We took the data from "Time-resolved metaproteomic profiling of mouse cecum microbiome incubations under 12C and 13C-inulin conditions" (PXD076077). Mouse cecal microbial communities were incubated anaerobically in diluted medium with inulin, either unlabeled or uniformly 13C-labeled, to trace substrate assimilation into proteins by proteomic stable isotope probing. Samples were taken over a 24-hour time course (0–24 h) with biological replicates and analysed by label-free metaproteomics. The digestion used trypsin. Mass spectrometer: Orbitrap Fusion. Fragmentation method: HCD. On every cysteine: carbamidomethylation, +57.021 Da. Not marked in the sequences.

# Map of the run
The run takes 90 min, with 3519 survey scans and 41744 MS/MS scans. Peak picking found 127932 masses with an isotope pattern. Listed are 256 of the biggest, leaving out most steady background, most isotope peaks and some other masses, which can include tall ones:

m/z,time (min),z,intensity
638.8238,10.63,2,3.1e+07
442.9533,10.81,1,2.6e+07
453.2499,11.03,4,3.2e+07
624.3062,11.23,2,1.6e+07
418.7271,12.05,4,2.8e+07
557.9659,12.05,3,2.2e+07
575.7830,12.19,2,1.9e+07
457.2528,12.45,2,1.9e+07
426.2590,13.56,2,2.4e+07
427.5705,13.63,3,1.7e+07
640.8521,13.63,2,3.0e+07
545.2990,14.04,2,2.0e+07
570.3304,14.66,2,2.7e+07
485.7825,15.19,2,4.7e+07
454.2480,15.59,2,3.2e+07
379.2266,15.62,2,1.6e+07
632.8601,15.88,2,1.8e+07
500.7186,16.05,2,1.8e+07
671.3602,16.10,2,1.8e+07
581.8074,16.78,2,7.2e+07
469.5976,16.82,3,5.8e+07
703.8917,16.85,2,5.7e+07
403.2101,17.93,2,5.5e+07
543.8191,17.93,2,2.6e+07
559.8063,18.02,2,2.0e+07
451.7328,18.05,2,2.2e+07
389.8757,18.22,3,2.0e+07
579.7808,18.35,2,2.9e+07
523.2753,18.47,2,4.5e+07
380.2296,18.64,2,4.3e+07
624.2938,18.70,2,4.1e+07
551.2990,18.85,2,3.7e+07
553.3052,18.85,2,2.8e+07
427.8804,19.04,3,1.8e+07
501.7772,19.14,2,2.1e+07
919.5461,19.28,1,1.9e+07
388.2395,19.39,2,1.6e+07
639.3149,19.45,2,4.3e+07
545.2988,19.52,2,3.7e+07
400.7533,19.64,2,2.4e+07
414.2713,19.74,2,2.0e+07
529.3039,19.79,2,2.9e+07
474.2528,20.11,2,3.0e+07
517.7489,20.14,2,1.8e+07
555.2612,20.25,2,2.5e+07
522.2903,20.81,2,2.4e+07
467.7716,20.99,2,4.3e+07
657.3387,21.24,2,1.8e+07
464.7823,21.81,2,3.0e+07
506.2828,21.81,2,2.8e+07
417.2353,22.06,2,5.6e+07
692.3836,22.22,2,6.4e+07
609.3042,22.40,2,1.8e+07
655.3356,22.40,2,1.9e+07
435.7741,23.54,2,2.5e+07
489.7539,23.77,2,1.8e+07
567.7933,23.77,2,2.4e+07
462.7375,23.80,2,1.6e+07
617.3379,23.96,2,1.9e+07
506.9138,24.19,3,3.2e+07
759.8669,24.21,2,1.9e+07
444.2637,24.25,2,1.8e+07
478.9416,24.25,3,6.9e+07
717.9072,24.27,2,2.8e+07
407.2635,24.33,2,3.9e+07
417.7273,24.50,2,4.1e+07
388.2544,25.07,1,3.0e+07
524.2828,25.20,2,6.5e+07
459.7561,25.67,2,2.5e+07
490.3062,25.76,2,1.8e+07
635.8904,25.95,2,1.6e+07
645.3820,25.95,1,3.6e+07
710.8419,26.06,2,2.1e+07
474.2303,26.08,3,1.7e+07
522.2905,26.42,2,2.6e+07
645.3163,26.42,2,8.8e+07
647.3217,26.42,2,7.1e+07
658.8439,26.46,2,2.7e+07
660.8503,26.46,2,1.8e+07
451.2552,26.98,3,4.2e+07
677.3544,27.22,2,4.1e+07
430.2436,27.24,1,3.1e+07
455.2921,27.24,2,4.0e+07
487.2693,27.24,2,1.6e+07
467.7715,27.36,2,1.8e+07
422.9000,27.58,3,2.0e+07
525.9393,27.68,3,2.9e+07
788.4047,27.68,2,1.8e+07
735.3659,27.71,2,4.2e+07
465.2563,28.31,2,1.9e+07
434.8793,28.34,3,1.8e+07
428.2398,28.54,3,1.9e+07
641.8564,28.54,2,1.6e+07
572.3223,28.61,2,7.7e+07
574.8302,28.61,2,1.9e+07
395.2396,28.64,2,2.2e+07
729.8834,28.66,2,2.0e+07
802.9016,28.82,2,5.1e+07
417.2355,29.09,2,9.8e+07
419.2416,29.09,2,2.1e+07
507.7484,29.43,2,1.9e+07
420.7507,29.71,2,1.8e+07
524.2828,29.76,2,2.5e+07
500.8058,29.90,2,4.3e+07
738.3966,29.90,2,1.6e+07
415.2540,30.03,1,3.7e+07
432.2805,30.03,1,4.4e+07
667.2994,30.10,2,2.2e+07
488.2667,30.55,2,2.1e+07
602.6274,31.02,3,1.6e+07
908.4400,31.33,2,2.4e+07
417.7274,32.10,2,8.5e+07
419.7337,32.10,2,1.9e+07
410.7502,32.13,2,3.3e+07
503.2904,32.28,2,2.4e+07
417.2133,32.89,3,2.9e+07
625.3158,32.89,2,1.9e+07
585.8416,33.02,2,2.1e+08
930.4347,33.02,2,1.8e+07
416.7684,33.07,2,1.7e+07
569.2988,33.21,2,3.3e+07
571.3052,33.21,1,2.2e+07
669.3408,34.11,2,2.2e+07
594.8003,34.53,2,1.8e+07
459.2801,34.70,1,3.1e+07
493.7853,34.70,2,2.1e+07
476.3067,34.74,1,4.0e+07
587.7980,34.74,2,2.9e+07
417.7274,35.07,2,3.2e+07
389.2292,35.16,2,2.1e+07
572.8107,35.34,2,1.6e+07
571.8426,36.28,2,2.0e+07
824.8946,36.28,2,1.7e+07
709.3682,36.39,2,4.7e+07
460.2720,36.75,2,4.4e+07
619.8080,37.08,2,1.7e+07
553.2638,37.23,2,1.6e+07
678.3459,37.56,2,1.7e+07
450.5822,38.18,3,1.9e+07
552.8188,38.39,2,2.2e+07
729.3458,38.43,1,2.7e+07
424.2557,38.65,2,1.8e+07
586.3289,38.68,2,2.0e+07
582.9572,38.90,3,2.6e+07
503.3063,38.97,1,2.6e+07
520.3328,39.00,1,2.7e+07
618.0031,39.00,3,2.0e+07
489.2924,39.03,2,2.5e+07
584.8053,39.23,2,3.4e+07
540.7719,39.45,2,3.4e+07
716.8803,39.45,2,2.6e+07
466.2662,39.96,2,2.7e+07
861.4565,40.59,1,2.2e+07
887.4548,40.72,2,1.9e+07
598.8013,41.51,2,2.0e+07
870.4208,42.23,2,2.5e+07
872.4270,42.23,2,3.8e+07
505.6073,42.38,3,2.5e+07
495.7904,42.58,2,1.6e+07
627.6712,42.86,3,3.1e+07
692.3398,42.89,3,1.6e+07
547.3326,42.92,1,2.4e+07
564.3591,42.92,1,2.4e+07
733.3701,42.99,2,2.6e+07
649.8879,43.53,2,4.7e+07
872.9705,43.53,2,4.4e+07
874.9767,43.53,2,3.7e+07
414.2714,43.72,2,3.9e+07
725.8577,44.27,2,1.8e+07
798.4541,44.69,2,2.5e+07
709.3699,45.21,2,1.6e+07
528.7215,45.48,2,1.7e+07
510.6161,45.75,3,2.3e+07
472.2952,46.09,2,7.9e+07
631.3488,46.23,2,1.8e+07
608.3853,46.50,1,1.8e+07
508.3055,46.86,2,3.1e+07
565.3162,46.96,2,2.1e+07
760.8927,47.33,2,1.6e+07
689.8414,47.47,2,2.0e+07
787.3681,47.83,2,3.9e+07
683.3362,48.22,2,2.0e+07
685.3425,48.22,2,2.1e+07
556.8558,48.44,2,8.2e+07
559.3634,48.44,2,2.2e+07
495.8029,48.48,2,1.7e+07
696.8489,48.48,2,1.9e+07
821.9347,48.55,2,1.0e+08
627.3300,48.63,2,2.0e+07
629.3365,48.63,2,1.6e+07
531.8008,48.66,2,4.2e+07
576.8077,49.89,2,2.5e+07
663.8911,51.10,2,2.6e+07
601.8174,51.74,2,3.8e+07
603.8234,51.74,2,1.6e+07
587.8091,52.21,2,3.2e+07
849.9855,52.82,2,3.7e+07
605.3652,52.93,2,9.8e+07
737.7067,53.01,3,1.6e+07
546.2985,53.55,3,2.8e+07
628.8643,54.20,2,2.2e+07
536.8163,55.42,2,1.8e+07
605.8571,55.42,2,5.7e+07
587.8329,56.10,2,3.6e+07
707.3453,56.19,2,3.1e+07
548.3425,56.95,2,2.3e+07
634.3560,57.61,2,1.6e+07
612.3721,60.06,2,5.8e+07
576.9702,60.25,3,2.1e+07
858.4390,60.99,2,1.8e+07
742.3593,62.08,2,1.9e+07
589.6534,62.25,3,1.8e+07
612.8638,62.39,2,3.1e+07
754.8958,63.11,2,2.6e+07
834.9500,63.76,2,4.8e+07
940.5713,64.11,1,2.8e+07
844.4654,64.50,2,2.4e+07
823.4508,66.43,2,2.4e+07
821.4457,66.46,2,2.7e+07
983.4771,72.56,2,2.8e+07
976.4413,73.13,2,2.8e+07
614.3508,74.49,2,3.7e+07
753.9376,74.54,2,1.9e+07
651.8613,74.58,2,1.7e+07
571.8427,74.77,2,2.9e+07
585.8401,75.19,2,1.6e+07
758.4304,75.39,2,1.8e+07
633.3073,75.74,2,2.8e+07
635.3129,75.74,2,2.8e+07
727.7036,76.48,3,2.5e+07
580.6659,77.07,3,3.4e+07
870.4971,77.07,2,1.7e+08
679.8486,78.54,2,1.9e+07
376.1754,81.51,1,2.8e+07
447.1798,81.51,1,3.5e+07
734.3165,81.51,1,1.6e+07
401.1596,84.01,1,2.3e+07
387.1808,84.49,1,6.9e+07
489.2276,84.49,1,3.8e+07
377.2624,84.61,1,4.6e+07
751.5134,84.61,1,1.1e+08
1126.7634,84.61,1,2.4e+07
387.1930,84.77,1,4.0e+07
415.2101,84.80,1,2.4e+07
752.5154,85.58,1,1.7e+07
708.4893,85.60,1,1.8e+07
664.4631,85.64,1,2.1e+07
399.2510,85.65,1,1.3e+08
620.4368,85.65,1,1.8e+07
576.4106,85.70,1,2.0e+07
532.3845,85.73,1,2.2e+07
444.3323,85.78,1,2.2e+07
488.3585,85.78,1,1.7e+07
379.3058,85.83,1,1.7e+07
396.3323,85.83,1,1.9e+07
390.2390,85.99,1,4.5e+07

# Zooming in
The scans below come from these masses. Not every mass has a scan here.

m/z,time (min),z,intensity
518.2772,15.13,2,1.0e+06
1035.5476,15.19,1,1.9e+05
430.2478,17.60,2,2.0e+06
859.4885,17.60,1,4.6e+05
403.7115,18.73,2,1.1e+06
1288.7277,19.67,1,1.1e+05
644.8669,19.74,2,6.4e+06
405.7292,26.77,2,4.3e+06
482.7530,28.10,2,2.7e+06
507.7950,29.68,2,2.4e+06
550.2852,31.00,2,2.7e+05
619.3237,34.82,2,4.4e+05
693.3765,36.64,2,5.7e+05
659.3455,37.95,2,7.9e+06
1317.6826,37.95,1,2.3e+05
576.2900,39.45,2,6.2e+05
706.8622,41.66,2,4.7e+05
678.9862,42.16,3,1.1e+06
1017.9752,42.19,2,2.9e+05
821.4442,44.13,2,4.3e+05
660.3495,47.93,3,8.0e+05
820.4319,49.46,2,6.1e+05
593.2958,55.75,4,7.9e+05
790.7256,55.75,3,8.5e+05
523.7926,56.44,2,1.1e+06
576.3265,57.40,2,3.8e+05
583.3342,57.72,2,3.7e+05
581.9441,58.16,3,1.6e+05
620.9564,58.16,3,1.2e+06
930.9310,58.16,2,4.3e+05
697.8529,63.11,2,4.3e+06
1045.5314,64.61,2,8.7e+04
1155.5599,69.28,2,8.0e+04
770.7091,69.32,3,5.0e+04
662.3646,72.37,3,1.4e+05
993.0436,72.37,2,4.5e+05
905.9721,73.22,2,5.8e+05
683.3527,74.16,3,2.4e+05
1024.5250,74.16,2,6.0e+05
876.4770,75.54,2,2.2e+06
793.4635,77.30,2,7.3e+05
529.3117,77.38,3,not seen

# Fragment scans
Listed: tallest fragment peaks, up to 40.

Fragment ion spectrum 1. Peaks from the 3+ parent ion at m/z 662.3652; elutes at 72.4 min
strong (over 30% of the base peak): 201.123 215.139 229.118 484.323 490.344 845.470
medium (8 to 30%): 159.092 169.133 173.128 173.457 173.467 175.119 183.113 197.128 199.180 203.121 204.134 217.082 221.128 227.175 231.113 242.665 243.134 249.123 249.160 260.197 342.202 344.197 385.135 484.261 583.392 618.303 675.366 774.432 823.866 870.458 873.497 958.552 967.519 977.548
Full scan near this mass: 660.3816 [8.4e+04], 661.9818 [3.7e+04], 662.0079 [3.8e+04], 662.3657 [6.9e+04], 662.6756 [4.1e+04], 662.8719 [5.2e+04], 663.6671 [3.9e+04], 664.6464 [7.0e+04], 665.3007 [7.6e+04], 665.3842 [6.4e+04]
Peak annotations:
- 260.197: y2
- 873.497: y8
- 243.134: b2
- 870.458: b8
- 215.139: a2
Match: EIIDASQLELTENVVAIK
Confidence: uncertain

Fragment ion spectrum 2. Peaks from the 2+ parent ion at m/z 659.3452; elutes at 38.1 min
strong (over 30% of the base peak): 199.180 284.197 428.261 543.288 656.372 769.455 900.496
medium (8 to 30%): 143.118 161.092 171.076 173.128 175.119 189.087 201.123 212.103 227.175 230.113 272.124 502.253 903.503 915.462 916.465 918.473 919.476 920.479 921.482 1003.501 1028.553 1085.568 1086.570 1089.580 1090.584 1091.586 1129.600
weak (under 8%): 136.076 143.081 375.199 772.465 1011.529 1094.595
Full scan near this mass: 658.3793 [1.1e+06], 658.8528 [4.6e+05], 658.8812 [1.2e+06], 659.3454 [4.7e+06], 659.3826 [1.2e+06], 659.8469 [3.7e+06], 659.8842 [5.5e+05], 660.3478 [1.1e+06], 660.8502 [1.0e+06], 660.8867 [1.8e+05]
Peak annotations:
- 175.119: y1
- 428.261: y4
- 543.288: y5
- 656.372: y6
- 769.455: y7
- 900.496: y8
- 1028.553: y9
- 1129.600: y10
- 189.087: b2
- 1011.529: y9-NH3
- 171.076: b2-H2O
- 272.124: b3-H2O
- 161.092: a2
- 199.180: internal LL-CO
- 212.103: internal TQ-H2O
- 227.175: internal LL
- 230.113: internal TQ
Match: TSTQMLLDGPVR
Confidence: secure

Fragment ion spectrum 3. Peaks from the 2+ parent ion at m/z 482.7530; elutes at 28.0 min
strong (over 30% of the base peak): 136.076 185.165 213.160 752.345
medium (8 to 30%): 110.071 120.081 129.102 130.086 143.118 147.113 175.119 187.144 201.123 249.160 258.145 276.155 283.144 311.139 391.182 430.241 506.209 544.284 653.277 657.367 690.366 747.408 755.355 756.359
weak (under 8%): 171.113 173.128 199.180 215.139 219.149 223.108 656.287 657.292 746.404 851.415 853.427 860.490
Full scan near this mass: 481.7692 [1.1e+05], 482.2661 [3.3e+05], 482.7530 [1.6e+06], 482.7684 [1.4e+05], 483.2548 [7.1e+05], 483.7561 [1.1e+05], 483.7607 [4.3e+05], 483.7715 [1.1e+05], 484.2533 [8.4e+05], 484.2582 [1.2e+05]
Peak annotations:
- 147.113: y1
- 276.155: y2
- 391.182: y3
- 506.209: y4
- 653.277: y5
- 752.345: y6
- 851.415: y7
- 213.160: b2
- 129.102: y1-H2O
- 130.086: y1-NH3
- 258.145: y2-H2O
- 185.165: a2
- 120.081: imm F
Match: LVVFDDEK
Confidence: secure

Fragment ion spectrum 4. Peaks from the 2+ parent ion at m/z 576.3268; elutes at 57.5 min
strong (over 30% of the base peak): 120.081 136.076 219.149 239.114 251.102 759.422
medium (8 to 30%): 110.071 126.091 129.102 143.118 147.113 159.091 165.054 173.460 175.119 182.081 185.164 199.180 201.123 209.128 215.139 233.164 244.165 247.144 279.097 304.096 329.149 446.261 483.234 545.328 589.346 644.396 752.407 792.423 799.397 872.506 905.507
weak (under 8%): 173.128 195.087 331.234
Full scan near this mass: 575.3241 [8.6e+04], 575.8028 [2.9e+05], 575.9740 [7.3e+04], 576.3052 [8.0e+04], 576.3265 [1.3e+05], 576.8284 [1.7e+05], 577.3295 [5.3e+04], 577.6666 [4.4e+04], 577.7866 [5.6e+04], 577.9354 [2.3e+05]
Peak annotations:
- 147.113: y1
- 331.234: y3
- 446.261: y4
- 792.423: y7
- 905.507: y8
- 247.144: b2
- 129.102: y1-H2O
- 219.149: a2
- 120.081: imm F
Match: VFLAQFDAIK
Confidence: secure

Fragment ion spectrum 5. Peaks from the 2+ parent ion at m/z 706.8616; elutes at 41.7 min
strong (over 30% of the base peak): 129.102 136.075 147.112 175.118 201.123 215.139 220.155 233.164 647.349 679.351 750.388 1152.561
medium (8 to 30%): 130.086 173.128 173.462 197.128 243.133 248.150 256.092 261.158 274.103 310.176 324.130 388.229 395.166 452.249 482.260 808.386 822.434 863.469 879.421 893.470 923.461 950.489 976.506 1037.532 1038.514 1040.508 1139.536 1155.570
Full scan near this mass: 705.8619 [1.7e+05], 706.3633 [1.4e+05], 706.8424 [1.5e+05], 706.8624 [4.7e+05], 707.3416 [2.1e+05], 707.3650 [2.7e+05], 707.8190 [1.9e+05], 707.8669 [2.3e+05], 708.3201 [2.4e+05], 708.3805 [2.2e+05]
Peak annotations:
- 175.118: y1
- 388.229: y4
- 679.351: y6
- 750.388: y7
- 863.469: y8
- 1037.532: y10
- 1152.561: y11
- 261.158: b2
- 879.421: b8-H2O
- 233.164: a2
- 173.128: internal SL-CO
- 201.123: internal SL
- 136.075: imm Y
Match: FIDSSLAYQGVGR
Confidence: secure

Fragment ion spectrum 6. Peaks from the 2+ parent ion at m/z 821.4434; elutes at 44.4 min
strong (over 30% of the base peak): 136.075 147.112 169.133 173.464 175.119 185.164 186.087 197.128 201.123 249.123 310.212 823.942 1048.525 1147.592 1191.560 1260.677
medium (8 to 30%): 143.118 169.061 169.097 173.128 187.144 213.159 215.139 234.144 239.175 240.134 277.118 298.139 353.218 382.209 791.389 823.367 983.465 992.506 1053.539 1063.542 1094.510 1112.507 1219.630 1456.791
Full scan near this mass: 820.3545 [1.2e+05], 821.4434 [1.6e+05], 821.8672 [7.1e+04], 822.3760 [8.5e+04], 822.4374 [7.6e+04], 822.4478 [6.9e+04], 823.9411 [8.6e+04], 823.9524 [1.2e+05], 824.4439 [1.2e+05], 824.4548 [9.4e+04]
Peak annotations:
- 175.119: y1
- 791.389: y7
- 1048.525: y10
- 1147.592: y11
- 1260.677: y12
- 1456.791: y14
- 186.087: b2
- 382.209: b4
- 169.061: b2-NH3
- 310.212: internal PVL
Match: GQPVLVGTVAIESSER
Confidence: probable

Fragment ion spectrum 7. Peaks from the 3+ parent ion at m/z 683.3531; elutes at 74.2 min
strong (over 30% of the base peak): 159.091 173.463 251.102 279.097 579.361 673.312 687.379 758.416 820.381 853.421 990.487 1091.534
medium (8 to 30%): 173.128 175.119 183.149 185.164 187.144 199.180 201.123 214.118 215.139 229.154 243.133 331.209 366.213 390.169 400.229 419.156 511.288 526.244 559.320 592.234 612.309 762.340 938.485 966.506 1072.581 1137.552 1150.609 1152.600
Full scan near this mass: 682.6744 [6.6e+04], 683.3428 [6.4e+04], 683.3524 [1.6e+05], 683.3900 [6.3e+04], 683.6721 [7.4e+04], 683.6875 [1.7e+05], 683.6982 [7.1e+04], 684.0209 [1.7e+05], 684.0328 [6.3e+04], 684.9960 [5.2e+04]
Peak annotations:
- 175.119: y1
- 331.209: y3
- 559.320: y5
- 687.379: y6
- 758.416: y7
- 1137.552: y10
Match: GVPSIVNPFDTYAQEVGVR
Confidence: probable

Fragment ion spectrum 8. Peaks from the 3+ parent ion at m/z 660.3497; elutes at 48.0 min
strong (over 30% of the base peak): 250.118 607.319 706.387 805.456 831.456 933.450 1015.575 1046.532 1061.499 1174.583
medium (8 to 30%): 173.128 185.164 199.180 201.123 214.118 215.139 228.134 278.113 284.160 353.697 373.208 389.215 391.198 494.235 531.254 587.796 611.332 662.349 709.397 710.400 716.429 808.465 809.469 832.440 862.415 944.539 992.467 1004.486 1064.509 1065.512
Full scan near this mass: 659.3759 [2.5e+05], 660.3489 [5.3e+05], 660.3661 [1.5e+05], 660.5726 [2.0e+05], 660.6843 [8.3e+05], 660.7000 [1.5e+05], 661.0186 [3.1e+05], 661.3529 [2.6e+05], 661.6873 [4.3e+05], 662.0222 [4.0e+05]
Peak annotations:
- 1004.486: y10
- 1061.499: y11
- 531.254: y11²⁺
- 1174.583: y12
- 587.796: y12²⁺
- 494.235: b5
- 607.319: b6
- 706.387: b7
- 353.697: b7²⁺
- 805.456: b8
- 228.134: internal IGG
Match: HGIDALVVIGGDGSYHGALK
Confidence: probable

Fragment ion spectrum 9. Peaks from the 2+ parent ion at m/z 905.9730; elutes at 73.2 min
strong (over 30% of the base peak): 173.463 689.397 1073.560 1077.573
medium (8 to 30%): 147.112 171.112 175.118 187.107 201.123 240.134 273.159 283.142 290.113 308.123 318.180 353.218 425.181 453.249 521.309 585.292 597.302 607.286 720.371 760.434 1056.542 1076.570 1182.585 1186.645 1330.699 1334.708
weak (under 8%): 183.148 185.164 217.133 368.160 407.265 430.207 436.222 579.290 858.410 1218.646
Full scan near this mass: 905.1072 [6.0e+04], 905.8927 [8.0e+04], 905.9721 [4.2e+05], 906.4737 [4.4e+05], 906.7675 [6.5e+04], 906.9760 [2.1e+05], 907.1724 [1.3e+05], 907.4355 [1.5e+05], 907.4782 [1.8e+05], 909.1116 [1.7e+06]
Peak annotations:
- 147.112: y1
- 407.265: y3
- 521.309: y4
- 689.397: y6
- 760.434: y7
- 1073.560: y10
- 1186.645: y11
- 1330.699: y13
- 171.112: b2
- 318.180: b3
- 1056.542: y10-NH3
- 607.286: b6-H2O
- 720.371: b7-H2O
- 201.123: internal SL
- 240.134: internal APA
- 283.142: internal PAN
- 290.113: internal YGS-H2O
- 308.123: internal YGS
- 368.160: internal GFY
- 425.181: internal GFYG
- 430.207: internal PANF
Match: IGFYGSLPTDAPANFLK
Confidence: secure

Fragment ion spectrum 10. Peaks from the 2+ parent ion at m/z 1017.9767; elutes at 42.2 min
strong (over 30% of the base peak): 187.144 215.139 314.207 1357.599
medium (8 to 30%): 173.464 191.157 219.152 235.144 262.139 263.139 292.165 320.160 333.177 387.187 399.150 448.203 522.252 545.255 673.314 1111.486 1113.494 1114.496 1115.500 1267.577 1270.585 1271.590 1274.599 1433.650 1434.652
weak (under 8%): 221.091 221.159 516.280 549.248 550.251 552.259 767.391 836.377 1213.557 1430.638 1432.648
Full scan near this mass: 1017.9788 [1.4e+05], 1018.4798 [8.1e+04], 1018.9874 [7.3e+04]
Peak annotations:
- 262.139: y2
- 333.177: y3
- 448.203: y4
- 545.255: y5
- 673.314: y7
- 836.377: y8
- 1357.599: y12
- 387.187: b4
- 550.251: b5
- 522.252: a5
- 399.150: internal PDAD
Match: LGTDYKPFNYYGAPDADK
Confidence: secure

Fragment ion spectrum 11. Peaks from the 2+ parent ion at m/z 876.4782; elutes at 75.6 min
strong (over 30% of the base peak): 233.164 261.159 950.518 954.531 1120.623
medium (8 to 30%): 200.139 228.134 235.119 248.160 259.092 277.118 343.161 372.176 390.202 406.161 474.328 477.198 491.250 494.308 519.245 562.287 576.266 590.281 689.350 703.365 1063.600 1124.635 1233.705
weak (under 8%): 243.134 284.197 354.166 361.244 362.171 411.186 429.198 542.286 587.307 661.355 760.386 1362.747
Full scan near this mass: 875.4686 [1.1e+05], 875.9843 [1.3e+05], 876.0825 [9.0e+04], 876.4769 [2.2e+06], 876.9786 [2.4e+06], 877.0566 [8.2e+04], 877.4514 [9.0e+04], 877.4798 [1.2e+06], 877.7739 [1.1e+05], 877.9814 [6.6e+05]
Peak annotations:
- 248.160: y2
- 361.244: y3
- 474.328: y4
- 950.518: y8
- 1063.600: y9
- 1120.623: y10
- 1233.705: y11
- 1362.747: y12
- 261.159: b2
- 390.202: b3
- 519.245: b4
- 689.350: b6
- 233.164: a2
- 491.250: a4
- 661.355: a6
- 243.134: internal EI
- 259.092: internal EE
- 277.118: internal FE
- 284.197: internal IGI
- 354.166: internal EEI-H2O
- 362.171: internal PYT
- 372.176: internal EEI
- 406.161: internal FEE
- 429.198: internal EEIG
- 477.198: internal PYTD
- 590.281: internal PYTDL
- 703.365: internal PYTDLI
Match: LFEEIGIPYTDLITK
Confidence: secure

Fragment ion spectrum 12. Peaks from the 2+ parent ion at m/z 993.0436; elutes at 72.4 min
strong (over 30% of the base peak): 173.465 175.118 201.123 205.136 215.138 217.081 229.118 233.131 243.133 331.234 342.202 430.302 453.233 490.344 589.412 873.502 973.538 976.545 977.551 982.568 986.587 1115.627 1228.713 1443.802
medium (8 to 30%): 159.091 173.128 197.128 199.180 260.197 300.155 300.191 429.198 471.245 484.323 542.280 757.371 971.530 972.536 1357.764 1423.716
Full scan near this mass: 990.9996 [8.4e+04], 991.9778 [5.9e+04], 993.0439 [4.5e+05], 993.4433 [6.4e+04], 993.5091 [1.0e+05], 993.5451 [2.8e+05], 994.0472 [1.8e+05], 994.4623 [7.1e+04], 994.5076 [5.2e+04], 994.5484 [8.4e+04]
Peak annotations:
- 260.197: y2
- 331.234: y3
- 430.302: y4
- 873.502: y8
- 986.587: y9
- 1115.627: y10
- 1228.713: y11
- 1443.802: y13
- 243.133: b2
- 471.245: b4
- 542.280: b5
- 757.371: b7
- 453.233: b4-H2O
- 215.138: a2
- 300.155: internal IDA
- 342.202: internal IID
Match: EIIDASQLELTENVVAIK
Confidence: secure

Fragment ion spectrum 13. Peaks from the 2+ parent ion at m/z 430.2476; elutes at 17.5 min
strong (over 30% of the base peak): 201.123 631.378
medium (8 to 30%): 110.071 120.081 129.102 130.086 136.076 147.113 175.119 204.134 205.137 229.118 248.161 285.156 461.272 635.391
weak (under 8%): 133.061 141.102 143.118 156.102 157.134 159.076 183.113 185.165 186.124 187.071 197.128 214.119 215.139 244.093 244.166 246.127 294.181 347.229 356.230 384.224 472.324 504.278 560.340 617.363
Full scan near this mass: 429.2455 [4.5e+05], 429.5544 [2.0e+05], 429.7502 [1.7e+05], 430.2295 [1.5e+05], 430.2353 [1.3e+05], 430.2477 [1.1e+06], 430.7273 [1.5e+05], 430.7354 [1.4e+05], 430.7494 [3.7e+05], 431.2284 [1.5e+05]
Peak annotations:
- 147.113: y1
- 248.161: y2
- 347.229: y3
- 461.272: y4
- 560.340: y5
- 631.378: y6
- 229.118: b2
- 129.102: y1-H2O
- 130.086: y1-NH3
- 201.123: a2
- 186.124: internal VN-CO
- 214.119: internal VN
- 285.156: internal AVN
- 384.224: internal AVNV
Match: DIAVNVTK
Confidence: probable

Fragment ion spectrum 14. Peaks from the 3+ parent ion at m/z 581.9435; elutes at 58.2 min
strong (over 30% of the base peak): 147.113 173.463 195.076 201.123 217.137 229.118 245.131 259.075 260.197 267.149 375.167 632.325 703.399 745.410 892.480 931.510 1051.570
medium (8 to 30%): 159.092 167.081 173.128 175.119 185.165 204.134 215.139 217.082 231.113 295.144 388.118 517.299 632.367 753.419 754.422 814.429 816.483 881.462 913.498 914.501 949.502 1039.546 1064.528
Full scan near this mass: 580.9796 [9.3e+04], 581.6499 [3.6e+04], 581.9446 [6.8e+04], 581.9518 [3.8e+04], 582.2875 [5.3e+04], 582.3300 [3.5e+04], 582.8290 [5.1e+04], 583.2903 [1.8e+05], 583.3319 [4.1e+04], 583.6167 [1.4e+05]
Peak annotations:
- 147.113: y1
- 632.367: y5
- 703.399: y6
- 816.483: y7
- 931.510: y8
- 913.498: y8-H2O
- 259.075: b2-H2O
- 388.118: b3-H2O
- 914.501: y8-H2O iso1
Match: EM(ox)EYMLDLAEDLKK
Confidence: probable

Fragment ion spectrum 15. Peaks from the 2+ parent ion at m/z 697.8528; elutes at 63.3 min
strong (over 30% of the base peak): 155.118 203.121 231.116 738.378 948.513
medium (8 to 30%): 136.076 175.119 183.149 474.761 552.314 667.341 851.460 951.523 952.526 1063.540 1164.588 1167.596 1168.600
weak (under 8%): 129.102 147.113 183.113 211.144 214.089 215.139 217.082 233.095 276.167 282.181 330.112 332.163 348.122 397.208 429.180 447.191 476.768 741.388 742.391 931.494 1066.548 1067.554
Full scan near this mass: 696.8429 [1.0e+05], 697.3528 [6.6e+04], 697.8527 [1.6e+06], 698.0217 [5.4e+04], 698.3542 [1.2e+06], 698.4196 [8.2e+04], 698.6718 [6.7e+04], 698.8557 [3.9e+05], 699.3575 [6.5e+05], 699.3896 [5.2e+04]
Peak annotations:
- 175.119: y1
- 276.167: y2
- 552.314: y4
- 667.341: y5
- 738.378: y6
- 851.460: y7
- 948.513: y8
- 474.761: y8²⁺
- 1063.540: y9
- 1164.588: y10
- 231.116: b2
- 332.163: b3
- 447.191: b4
- 931.494: y8-NH3
- 429.180: b4-H2O
- 203.121: a2
- 183.149: internal PI-CO
- 211.144: internal PI
- 215.139: internal LT
- 217.082: internal TD
- 233.095: internal MT
- 282.181: internal PIA
- 330.112: internal MTD-H2O
- 348.122: internal MTD
- 397.208: internal DPIA
- 136.076: imm Y
Match: VMTDPIADYLTR
Confidence: favoured
Alternative assignments: MVTDPIADYLTR - outside chance

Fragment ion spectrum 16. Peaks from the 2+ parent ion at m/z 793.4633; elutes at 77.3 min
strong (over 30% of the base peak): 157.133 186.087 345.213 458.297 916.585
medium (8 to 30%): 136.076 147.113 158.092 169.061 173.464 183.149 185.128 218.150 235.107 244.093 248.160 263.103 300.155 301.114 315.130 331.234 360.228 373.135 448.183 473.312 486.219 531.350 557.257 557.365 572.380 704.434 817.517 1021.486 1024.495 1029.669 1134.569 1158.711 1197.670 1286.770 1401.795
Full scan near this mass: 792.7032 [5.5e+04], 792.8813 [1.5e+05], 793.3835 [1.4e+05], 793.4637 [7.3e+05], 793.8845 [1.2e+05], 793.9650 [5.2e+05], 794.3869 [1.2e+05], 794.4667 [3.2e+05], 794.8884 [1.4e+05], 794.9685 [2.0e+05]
Peak annotations:
- 147.113: y1
- 248.160: y2
- 345.213: y3
- 458.297: y4
- 557.365: y5
- 704.434: y6
- 817.517: y7
- 916.585: y8
- 1029.669: y9
- 1158.711: y10
- 1286.770: y12
- 1401.795: y13
- 185.128: b2
- 300.155: b3
- 557.257: b6
- 157.133: a2
- 244.093: internal DGA
- 360.228: internal VLF
- 373.135: internal DGAE
- 473.312: internal IVLF
Match: ALDGAEIVLFVLPTK
Confidence: secure

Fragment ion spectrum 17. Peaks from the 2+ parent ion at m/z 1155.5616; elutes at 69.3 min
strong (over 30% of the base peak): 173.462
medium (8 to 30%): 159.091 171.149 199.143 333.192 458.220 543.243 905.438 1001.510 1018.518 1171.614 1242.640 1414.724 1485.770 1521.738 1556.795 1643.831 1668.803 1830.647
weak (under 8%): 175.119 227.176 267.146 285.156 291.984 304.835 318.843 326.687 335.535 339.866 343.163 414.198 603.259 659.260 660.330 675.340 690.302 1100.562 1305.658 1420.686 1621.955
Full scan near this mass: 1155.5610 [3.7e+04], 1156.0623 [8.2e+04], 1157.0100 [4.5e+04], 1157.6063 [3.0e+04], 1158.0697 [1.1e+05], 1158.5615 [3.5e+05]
Peak annotations:
- 333.192: y2
- 675.340: y5
- 905.438: y7
- 1018.518: y8
- 1305.658: y11
- 1420.686: y12
- 1521.738: y13
- 1668.803: y14
- 199.143: b2
- 1100.562: y9-NH3
- 171.149: a2
- 285.156: internal VAGG
- 159.091: imm W
Match: VVAGGEEFTDSTVITEDNLWK
Confidence: probable

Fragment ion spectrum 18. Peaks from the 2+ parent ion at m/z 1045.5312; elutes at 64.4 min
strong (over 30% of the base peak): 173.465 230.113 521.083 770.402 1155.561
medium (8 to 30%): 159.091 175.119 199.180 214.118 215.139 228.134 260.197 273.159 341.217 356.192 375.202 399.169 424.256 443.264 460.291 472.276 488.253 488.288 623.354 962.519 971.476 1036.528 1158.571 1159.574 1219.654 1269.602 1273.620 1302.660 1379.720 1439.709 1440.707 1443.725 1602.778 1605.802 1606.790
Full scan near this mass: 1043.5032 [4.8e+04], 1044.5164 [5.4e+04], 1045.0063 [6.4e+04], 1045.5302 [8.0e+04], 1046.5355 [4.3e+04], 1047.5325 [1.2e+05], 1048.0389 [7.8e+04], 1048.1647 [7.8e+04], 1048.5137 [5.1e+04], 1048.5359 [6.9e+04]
Peak annotations:
- 260.197: y2
- 472.276: y4
- 770.402: y7
- 971.476: y9
- 1155.561: y11
- 1269.602: y12
- 1439.709: y14
- 1602.778: y15
- 375.202: b4
- 488.288: b5
- 460.291: a5
- 1036.528: p-H2O²⁺
- 228.134: internal GIG
- 341.217: internal GIGI
- 1440.707: y14 iso1
Match: FGIGIYGLNPSSNPNSPDLK
Confidence: probable

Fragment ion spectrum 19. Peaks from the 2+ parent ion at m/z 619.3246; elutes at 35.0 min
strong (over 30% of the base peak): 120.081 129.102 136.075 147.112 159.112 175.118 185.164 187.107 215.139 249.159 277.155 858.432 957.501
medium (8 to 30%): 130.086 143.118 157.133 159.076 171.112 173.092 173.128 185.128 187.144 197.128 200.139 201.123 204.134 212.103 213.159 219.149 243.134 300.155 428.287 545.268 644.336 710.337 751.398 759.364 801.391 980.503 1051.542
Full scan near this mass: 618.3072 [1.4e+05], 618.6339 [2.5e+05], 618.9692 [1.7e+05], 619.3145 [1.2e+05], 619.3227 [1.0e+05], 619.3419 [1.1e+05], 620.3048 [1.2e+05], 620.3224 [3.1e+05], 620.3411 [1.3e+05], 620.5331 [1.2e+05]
Peak annotations:
- 147.112: y1
- 204.134: y2
- 751.398: y7
- 980.503: y9
- 1051.542: y10
- 187.107: b2
- 129.102: y1-H2O
- 130.086: y1-NH3
- 159.112: a2
- 300.155: internal GLE
- 120.081: imm F
Match: SVATQFTGLEGK
Confidence: favoured

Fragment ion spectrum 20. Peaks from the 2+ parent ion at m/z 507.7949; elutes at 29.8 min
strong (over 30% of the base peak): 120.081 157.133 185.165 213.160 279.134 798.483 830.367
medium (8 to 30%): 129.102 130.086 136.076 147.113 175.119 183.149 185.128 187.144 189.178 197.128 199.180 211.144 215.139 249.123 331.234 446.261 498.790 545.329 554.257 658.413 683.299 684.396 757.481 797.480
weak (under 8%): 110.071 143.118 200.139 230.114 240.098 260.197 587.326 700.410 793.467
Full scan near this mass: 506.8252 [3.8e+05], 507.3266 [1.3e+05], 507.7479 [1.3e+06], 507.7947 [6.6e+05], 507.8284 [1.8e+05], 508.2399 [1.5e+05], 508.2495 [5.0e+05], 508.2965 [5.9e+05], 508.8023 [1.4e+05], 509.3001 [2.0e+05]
Peak annotations:
- 147.113: y1
- 260.197: y2
- 331.234: y3
- 446.261: y4
- 545.329: y5
- 658.413: y6
- 757.481: y7
- 129.102: y1-H2O
- 130.086: y1-NH3
- 240.098: b2-H2O
- 230.114: a2
- 498.790: p-H2O²⁺
Match: QEVIVDAIK
Confidence: secure

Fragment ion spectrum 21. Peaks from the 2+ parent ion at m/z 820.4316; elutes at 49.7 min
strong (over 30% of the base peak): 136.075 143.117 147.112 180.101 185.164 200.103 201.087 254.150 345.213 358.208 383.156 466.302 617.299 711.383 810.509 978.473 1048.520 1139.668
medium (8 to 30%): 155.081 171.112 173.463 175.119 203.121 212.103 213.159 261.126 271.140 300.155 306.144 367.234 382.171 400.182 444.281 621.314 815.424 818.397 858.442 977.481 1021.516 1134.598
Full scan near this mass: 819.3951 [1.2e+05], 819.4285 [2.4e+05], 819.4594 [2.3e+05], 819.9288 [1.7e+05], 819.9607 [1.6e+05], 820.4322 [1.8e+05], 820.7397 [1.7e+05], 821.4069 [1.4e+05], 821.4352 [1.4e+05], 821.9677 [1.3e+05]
Peak annotations: nothing assigned
Match: unknown
Some peaks fit a peptide that may have been co-isolated: QAAEVSEIPVGIVPTK [z=2] - y1 147.112, b2 200.103, b3 271.140, y3 345.213, b4 400.182, y4 444.281, y8 810.509, y11 1139.668

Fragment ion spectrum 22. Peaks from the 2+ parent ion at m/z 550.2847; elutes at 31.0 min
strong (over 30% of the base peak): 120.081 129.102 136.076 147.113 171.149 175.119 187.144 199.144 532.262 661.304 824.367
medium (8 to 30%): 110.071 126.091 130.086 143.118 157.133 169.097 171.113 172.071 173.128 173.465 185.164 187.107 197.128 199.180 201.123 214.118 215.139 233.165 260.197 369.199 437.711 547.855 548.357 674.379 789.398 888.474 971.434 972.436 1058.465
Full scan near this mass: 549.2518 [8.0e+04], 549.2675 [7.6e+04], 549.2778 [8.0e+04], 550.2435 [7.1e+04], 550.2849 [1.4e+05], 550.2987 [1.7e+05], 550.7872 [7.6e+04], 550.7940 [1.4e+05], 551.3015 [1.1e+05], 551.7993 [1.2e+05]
Peak annotations: nothing assigned
Match: no reliable match

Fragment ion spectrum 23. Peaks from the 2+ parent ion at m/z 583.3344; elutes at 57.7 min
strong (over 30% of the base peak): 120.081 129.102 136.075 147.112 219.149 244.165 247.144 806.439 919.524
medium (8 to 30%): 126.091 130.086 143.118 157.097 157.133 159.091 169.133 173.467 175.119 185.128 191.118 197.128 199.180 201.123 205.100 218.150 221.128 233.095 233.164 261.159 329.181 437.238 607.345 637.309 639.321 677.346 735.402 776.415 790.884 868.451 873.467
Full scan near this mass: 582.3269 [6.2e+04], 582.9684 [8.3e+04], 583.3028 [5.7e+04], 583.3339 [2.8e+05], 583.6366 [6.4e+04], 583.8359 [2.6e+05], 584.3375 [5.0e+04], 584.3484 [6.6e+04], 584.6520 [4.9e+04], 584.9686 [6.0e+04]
Peak annotations: nothing assigned
Match: unidentified

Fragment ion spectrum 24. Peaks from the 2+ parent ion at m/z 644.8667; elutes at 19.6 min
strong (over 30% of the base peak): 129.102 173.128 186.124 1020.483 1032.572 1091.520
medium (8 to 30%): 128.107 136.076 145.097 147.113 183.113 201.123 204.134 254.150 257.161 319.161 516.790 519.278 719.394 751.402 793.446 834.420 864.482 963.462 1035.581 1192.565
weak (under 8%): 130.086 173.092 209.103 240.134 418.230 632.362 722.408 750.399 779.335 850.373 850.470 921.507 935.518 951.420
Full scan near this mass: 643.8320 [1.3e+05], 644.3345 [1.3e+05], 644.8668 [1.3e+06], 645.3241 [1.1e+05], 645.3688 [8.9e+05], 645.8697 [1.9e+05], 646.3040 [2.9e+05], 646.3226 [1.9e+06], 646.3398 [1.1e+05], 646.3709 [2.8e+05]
Peak annotations:
- 147.113: y1
- 722.408: y6
- 793.446: y7
- 864.482: y8
- 935.518: y9
- 1032.572: y10
- 516.790: y10²⁺
- 257.161: b3
- 129.102: y1-H2O
- 130.086: y1-NH3
- 240.134: b3-NH3
- 519.278: internal YLLE
- 136.076: imm Y
Match: AGKPAAAGYLLEK
Confidence: secure

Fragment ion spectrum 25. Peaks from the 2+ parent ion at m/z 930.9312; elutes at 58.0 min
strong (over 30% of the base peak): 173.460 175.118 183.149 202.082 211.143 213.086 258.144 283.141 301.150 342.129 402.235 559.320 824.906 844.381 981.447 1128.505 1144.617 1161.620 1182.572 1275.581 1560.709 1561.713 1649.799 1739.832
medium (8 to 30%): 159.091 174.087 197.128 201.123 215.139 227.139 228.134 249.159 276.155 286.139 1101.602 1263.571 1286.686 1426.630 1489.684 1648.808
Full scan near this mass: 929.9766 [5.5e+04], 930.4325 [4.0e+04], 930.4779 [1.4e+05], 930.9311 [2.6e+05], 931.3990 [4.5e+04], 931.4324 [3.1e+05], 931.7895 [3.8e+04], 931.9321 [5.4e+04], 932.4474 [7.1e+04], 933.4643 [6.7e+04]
Peak annotations: nothing assigned
Match: unknown

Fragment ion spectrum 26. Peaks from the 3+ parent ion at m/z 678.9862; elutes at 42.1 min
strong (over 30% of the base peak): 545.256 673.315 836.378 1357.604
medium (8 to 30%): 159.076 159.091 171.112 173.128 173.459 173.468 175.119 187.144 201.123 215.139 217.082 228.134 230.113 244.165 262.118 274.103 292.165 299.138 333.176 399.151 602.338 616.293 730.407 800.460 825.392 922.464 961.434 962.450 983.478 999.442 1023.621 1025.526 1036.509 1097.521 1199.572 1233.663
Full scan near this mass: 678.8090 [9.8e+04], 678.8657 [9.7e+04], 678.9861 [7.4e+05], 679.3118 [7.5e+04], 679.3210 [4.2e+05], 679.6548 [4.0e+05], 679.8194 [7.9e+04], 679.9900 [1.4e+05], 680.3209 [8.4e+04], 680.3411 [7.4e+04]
The same neutral mass as scan 10, in a different charge state and at about the same time. Shared peaks include that scan's y3, y5, y7, y8 and y12.
Peak annotations:
- 333.176: y3
- 545.256: y5
- 616.293: y6
- 673.315: y7
- 836.378: y8
- 999.442: y9
- 1357.604: y12
- 961.434: y17²⁺
- 171.112: b2
- 922.464: b8
- 1036.509: b9
- 1199.572: b10
- 244.165: a3
- 159.076: internal GT
- 217.082: internal TD
- 262.118: internal FN
- 274.103: internal GTD
- 292.165: internal YK
- 399.151: internal PDAD
Match: LGTDYKPFNYYGAPDADK
Confidence: secure

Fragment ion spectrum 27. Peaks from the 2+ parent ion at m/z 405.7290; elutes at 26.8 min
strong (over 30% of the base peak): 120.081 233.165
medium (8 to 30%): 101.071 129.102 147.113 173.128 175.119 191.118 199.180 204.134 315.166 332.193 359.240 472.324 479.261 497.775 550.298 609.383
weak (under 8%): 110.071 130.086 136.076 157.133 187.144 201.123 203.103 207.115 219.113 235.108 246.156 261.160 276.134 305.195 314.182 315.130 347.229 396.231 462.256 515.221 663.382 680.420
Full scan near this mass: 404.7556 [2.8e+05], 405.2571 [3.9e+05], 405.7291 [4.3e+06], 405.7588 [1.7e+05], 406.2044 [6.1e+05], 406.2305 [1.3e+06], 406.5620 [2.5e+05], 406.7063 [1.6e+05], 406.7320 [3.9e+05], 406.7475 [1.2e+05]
Peak annotations: nothing assigned
Match: unidentified

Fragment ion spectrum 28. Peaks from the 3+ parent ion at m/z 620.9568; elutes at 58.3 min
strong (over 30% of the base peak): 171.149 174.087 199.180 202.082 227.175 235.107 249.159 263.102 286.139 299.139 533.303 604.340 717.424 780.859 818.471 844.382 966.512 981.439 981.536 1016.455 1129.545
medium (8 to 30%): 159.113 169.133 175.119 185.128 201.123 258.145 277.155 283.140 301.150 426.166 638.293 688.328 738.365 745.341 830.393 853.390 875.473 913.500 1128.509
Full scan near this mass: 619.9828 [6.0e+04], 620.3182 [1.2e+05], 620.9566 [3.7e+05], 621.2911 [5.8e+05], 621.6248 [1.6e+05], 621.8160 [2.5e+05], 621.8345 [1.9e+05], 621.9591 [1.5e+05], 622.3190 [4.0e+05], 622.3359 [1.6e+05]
Peak annotations: nothing assigned
Match: no reliable match

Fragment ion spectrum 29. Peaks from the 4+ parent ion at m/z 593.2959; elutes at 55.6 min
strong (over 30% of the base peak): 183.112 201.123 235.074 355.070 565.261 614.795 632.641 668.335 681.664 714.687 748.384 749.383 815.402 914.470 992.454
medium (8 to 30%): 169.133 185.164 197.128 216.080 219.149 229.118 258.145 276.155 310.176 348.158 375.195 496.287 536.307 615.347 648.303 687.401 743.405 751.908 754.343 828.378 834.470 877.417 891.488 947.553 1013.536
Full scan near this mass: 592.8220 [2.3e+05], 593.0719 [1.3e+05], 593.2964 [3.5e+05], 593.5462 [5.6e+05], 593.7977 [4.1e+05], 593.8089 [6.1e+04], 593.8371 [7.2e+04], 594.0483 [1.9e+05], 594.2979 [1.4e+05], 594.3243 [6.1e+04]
Peak annotations:
- 276.155: y2
- 536.307: y4
- 748.384: y6
- 992.454: y8
- 565.261: y9²⁺
- 614.795: y10²⁺
- 632.641: y16³⁺
- 681.664: y17³⁺
- 714.687: y18³⁺
- 229.118: b2
- 258.145: y2-H2O
- 310.176: b3-H2O
- 201.123: a2
- 496.287: internal IRPE
Match: EVVFGIRPEDVHDEPDFIEK
Confidence: secure

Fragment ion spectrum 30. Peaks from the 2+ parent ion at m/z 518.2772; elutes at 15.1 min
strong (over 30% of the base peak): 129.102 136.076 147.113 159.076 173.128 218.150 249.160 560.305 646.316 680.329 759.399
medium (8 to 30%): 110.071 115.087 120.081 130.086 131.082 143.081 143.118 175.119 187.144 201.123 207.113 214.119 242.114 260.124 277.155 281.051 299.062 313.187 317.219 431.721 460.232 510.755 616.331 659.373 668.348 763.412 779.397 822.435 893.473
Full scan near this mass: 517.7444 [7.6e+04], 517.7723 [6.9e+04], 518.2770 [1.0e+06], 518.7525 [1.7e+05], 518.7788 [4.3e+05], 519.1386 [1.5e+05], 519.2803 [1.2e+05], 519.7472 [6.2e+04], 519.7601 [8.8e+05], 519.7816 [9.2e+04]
Peak annotations:
- 147.113: y1
- 218.150: y2
- 646.316: y6
- 759.399: y7
- 277.155: b2
- 129.102: y1-H2O
- 130.086: y1-NH3
- 201.123: y2-NH3
- 249.160: a2
- 136.076: imm Y
Match: YIIGQNEAK
Confidence: probable

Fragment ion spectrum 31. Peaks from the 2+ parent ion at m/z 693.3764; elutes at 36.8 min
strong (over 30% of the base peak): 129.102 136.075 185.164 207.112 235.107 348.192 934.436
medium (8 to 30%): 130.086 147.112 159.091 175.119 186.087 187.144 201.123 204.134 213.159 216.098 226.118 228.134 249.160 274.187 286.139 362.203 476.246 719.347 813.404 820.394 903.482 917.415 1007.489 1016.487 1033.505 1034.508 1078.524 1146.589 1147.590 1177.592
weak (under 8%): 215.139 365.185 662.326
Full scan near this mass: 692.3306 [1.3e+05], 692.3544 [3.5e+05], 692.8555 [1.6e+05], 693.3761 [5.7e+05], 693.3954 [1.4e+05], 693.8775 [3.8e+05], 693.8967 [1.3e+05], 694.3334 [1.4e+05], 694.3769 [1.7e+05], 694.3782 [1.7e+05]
Peak annotations:
- 147.112: y1
- 365.185: y3
- 129.102: y1-H2O
- 130.086: y1-NH3
Match: KGELTEILHSMK
Confidence: uncertain

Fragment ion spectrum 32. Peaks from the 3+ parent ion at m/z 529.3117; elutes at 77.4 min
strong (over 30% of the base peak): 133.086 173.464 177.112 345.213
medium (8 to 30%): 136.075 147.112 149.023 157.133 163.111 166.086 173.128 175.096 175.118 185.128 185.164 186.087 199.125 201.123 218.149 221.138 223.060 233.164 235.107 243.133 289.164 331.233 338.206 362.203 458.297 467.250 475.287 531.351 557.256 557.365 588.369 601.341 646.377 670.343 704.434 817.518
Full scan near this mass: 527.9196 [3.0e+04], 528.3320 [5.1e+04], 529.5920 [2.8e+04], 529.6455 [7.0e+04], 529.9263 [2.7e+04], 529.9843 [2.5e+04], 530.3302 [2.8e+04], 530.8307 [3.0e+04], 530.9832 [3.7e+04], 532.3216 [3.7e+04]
Same neutral mass as scan 16, in a different charge state and at about the same time. The peaks in common include that scan's b2, b6, y1, y3, y4, y5, y6 and y7.
Peak annotations:
- 147.112: y1
- 345.213: y3
- 458.297: y4
- 557.365: y5
- 704.434: y6
- 817.518: y7
- 185.128: b2
- 557.256: b6
- 670.343: b7
- 221.138: y4-NH3²⁺
- 157.133: a2
Match: ALDGAEIVLFVLPTK
Confidence: secure

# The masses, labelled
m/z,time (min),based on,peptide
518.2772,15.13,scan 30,YIIGQNEAK
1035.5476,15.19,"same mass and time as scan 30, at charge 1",YIIGQNEAK
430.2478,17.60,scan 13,DIAVNVTK
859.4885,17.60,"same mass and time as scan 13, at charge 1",DIAVNVTK
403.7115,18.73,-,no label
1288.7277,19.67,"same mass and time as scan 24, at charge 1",AGKPAAAGYLLEK
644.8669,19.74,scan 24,AGKPAAAGYLLEK
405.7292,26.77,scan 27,no label
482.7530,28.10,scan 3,LVVFDDEK
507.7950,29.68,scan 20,QEVIVDAIK
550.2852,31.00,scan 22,no label
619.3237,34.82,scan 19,SVATQFTGLEGK (uncertain)
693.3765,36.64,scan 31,KGELTEILHSMK (uncertain)
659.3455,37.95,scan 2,TSTQMLLDGPVR
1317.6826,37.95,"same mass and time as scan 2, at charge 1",TSTQMLLDGPVR
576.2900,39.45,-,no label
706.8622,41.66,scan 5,FIDSSLAYQGVGR
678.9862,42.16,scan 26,LGTDYKPFNYYGAPDADK
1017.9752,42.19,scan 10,LGTDYKPFNYYGAPDADK
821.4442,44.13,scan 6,GQPVLVGTVAIESSER
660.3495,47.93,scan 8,HGIDALVVIGGDGSYHGALK
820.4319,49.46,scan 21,no label
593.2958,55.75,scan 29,EVVFGIRPEDVHDEPDFIEK
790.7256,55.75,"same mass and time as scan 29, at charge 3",EVVFGIRPEDVHDEPDFIEK
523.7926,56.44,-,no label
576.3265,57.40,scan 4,VFLAQFDAIK
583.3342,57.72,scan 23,no label
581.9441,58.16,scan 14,EM(ox)EYMLDLAEDLKK
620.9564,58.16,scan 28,no label
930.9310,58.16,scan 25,no label
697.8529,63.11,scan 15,VMTDPIADYLTR (uncertain)
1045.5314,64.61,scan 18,FGIGIYGLNPSSNPNSPDLK
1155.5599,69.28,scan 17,VVAGGEEFTDSTVITEDNLWK
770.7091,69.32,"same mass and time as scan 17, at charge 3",VVAGGEEFTDSTVITEDNLWK
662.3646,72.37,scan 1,EIIDASQLELTENVVAIK (uncertain)
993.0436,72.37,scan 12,EIIDASQLELTENVVAIK
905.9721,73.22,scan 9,IGFYGSLPTDAPANFLK
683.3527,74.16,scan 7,GVPSIVNPFDTYAQEVGVR
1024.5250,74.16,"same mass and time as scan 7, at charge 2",GVPSIVNPFDTYAQEVGVR
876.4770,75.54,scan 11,LFEEIGIPYTDLITK
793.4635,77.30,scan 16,ALDGAEIVLFVLPTK
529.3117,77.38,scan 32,ALDGAEIVLFVLPTK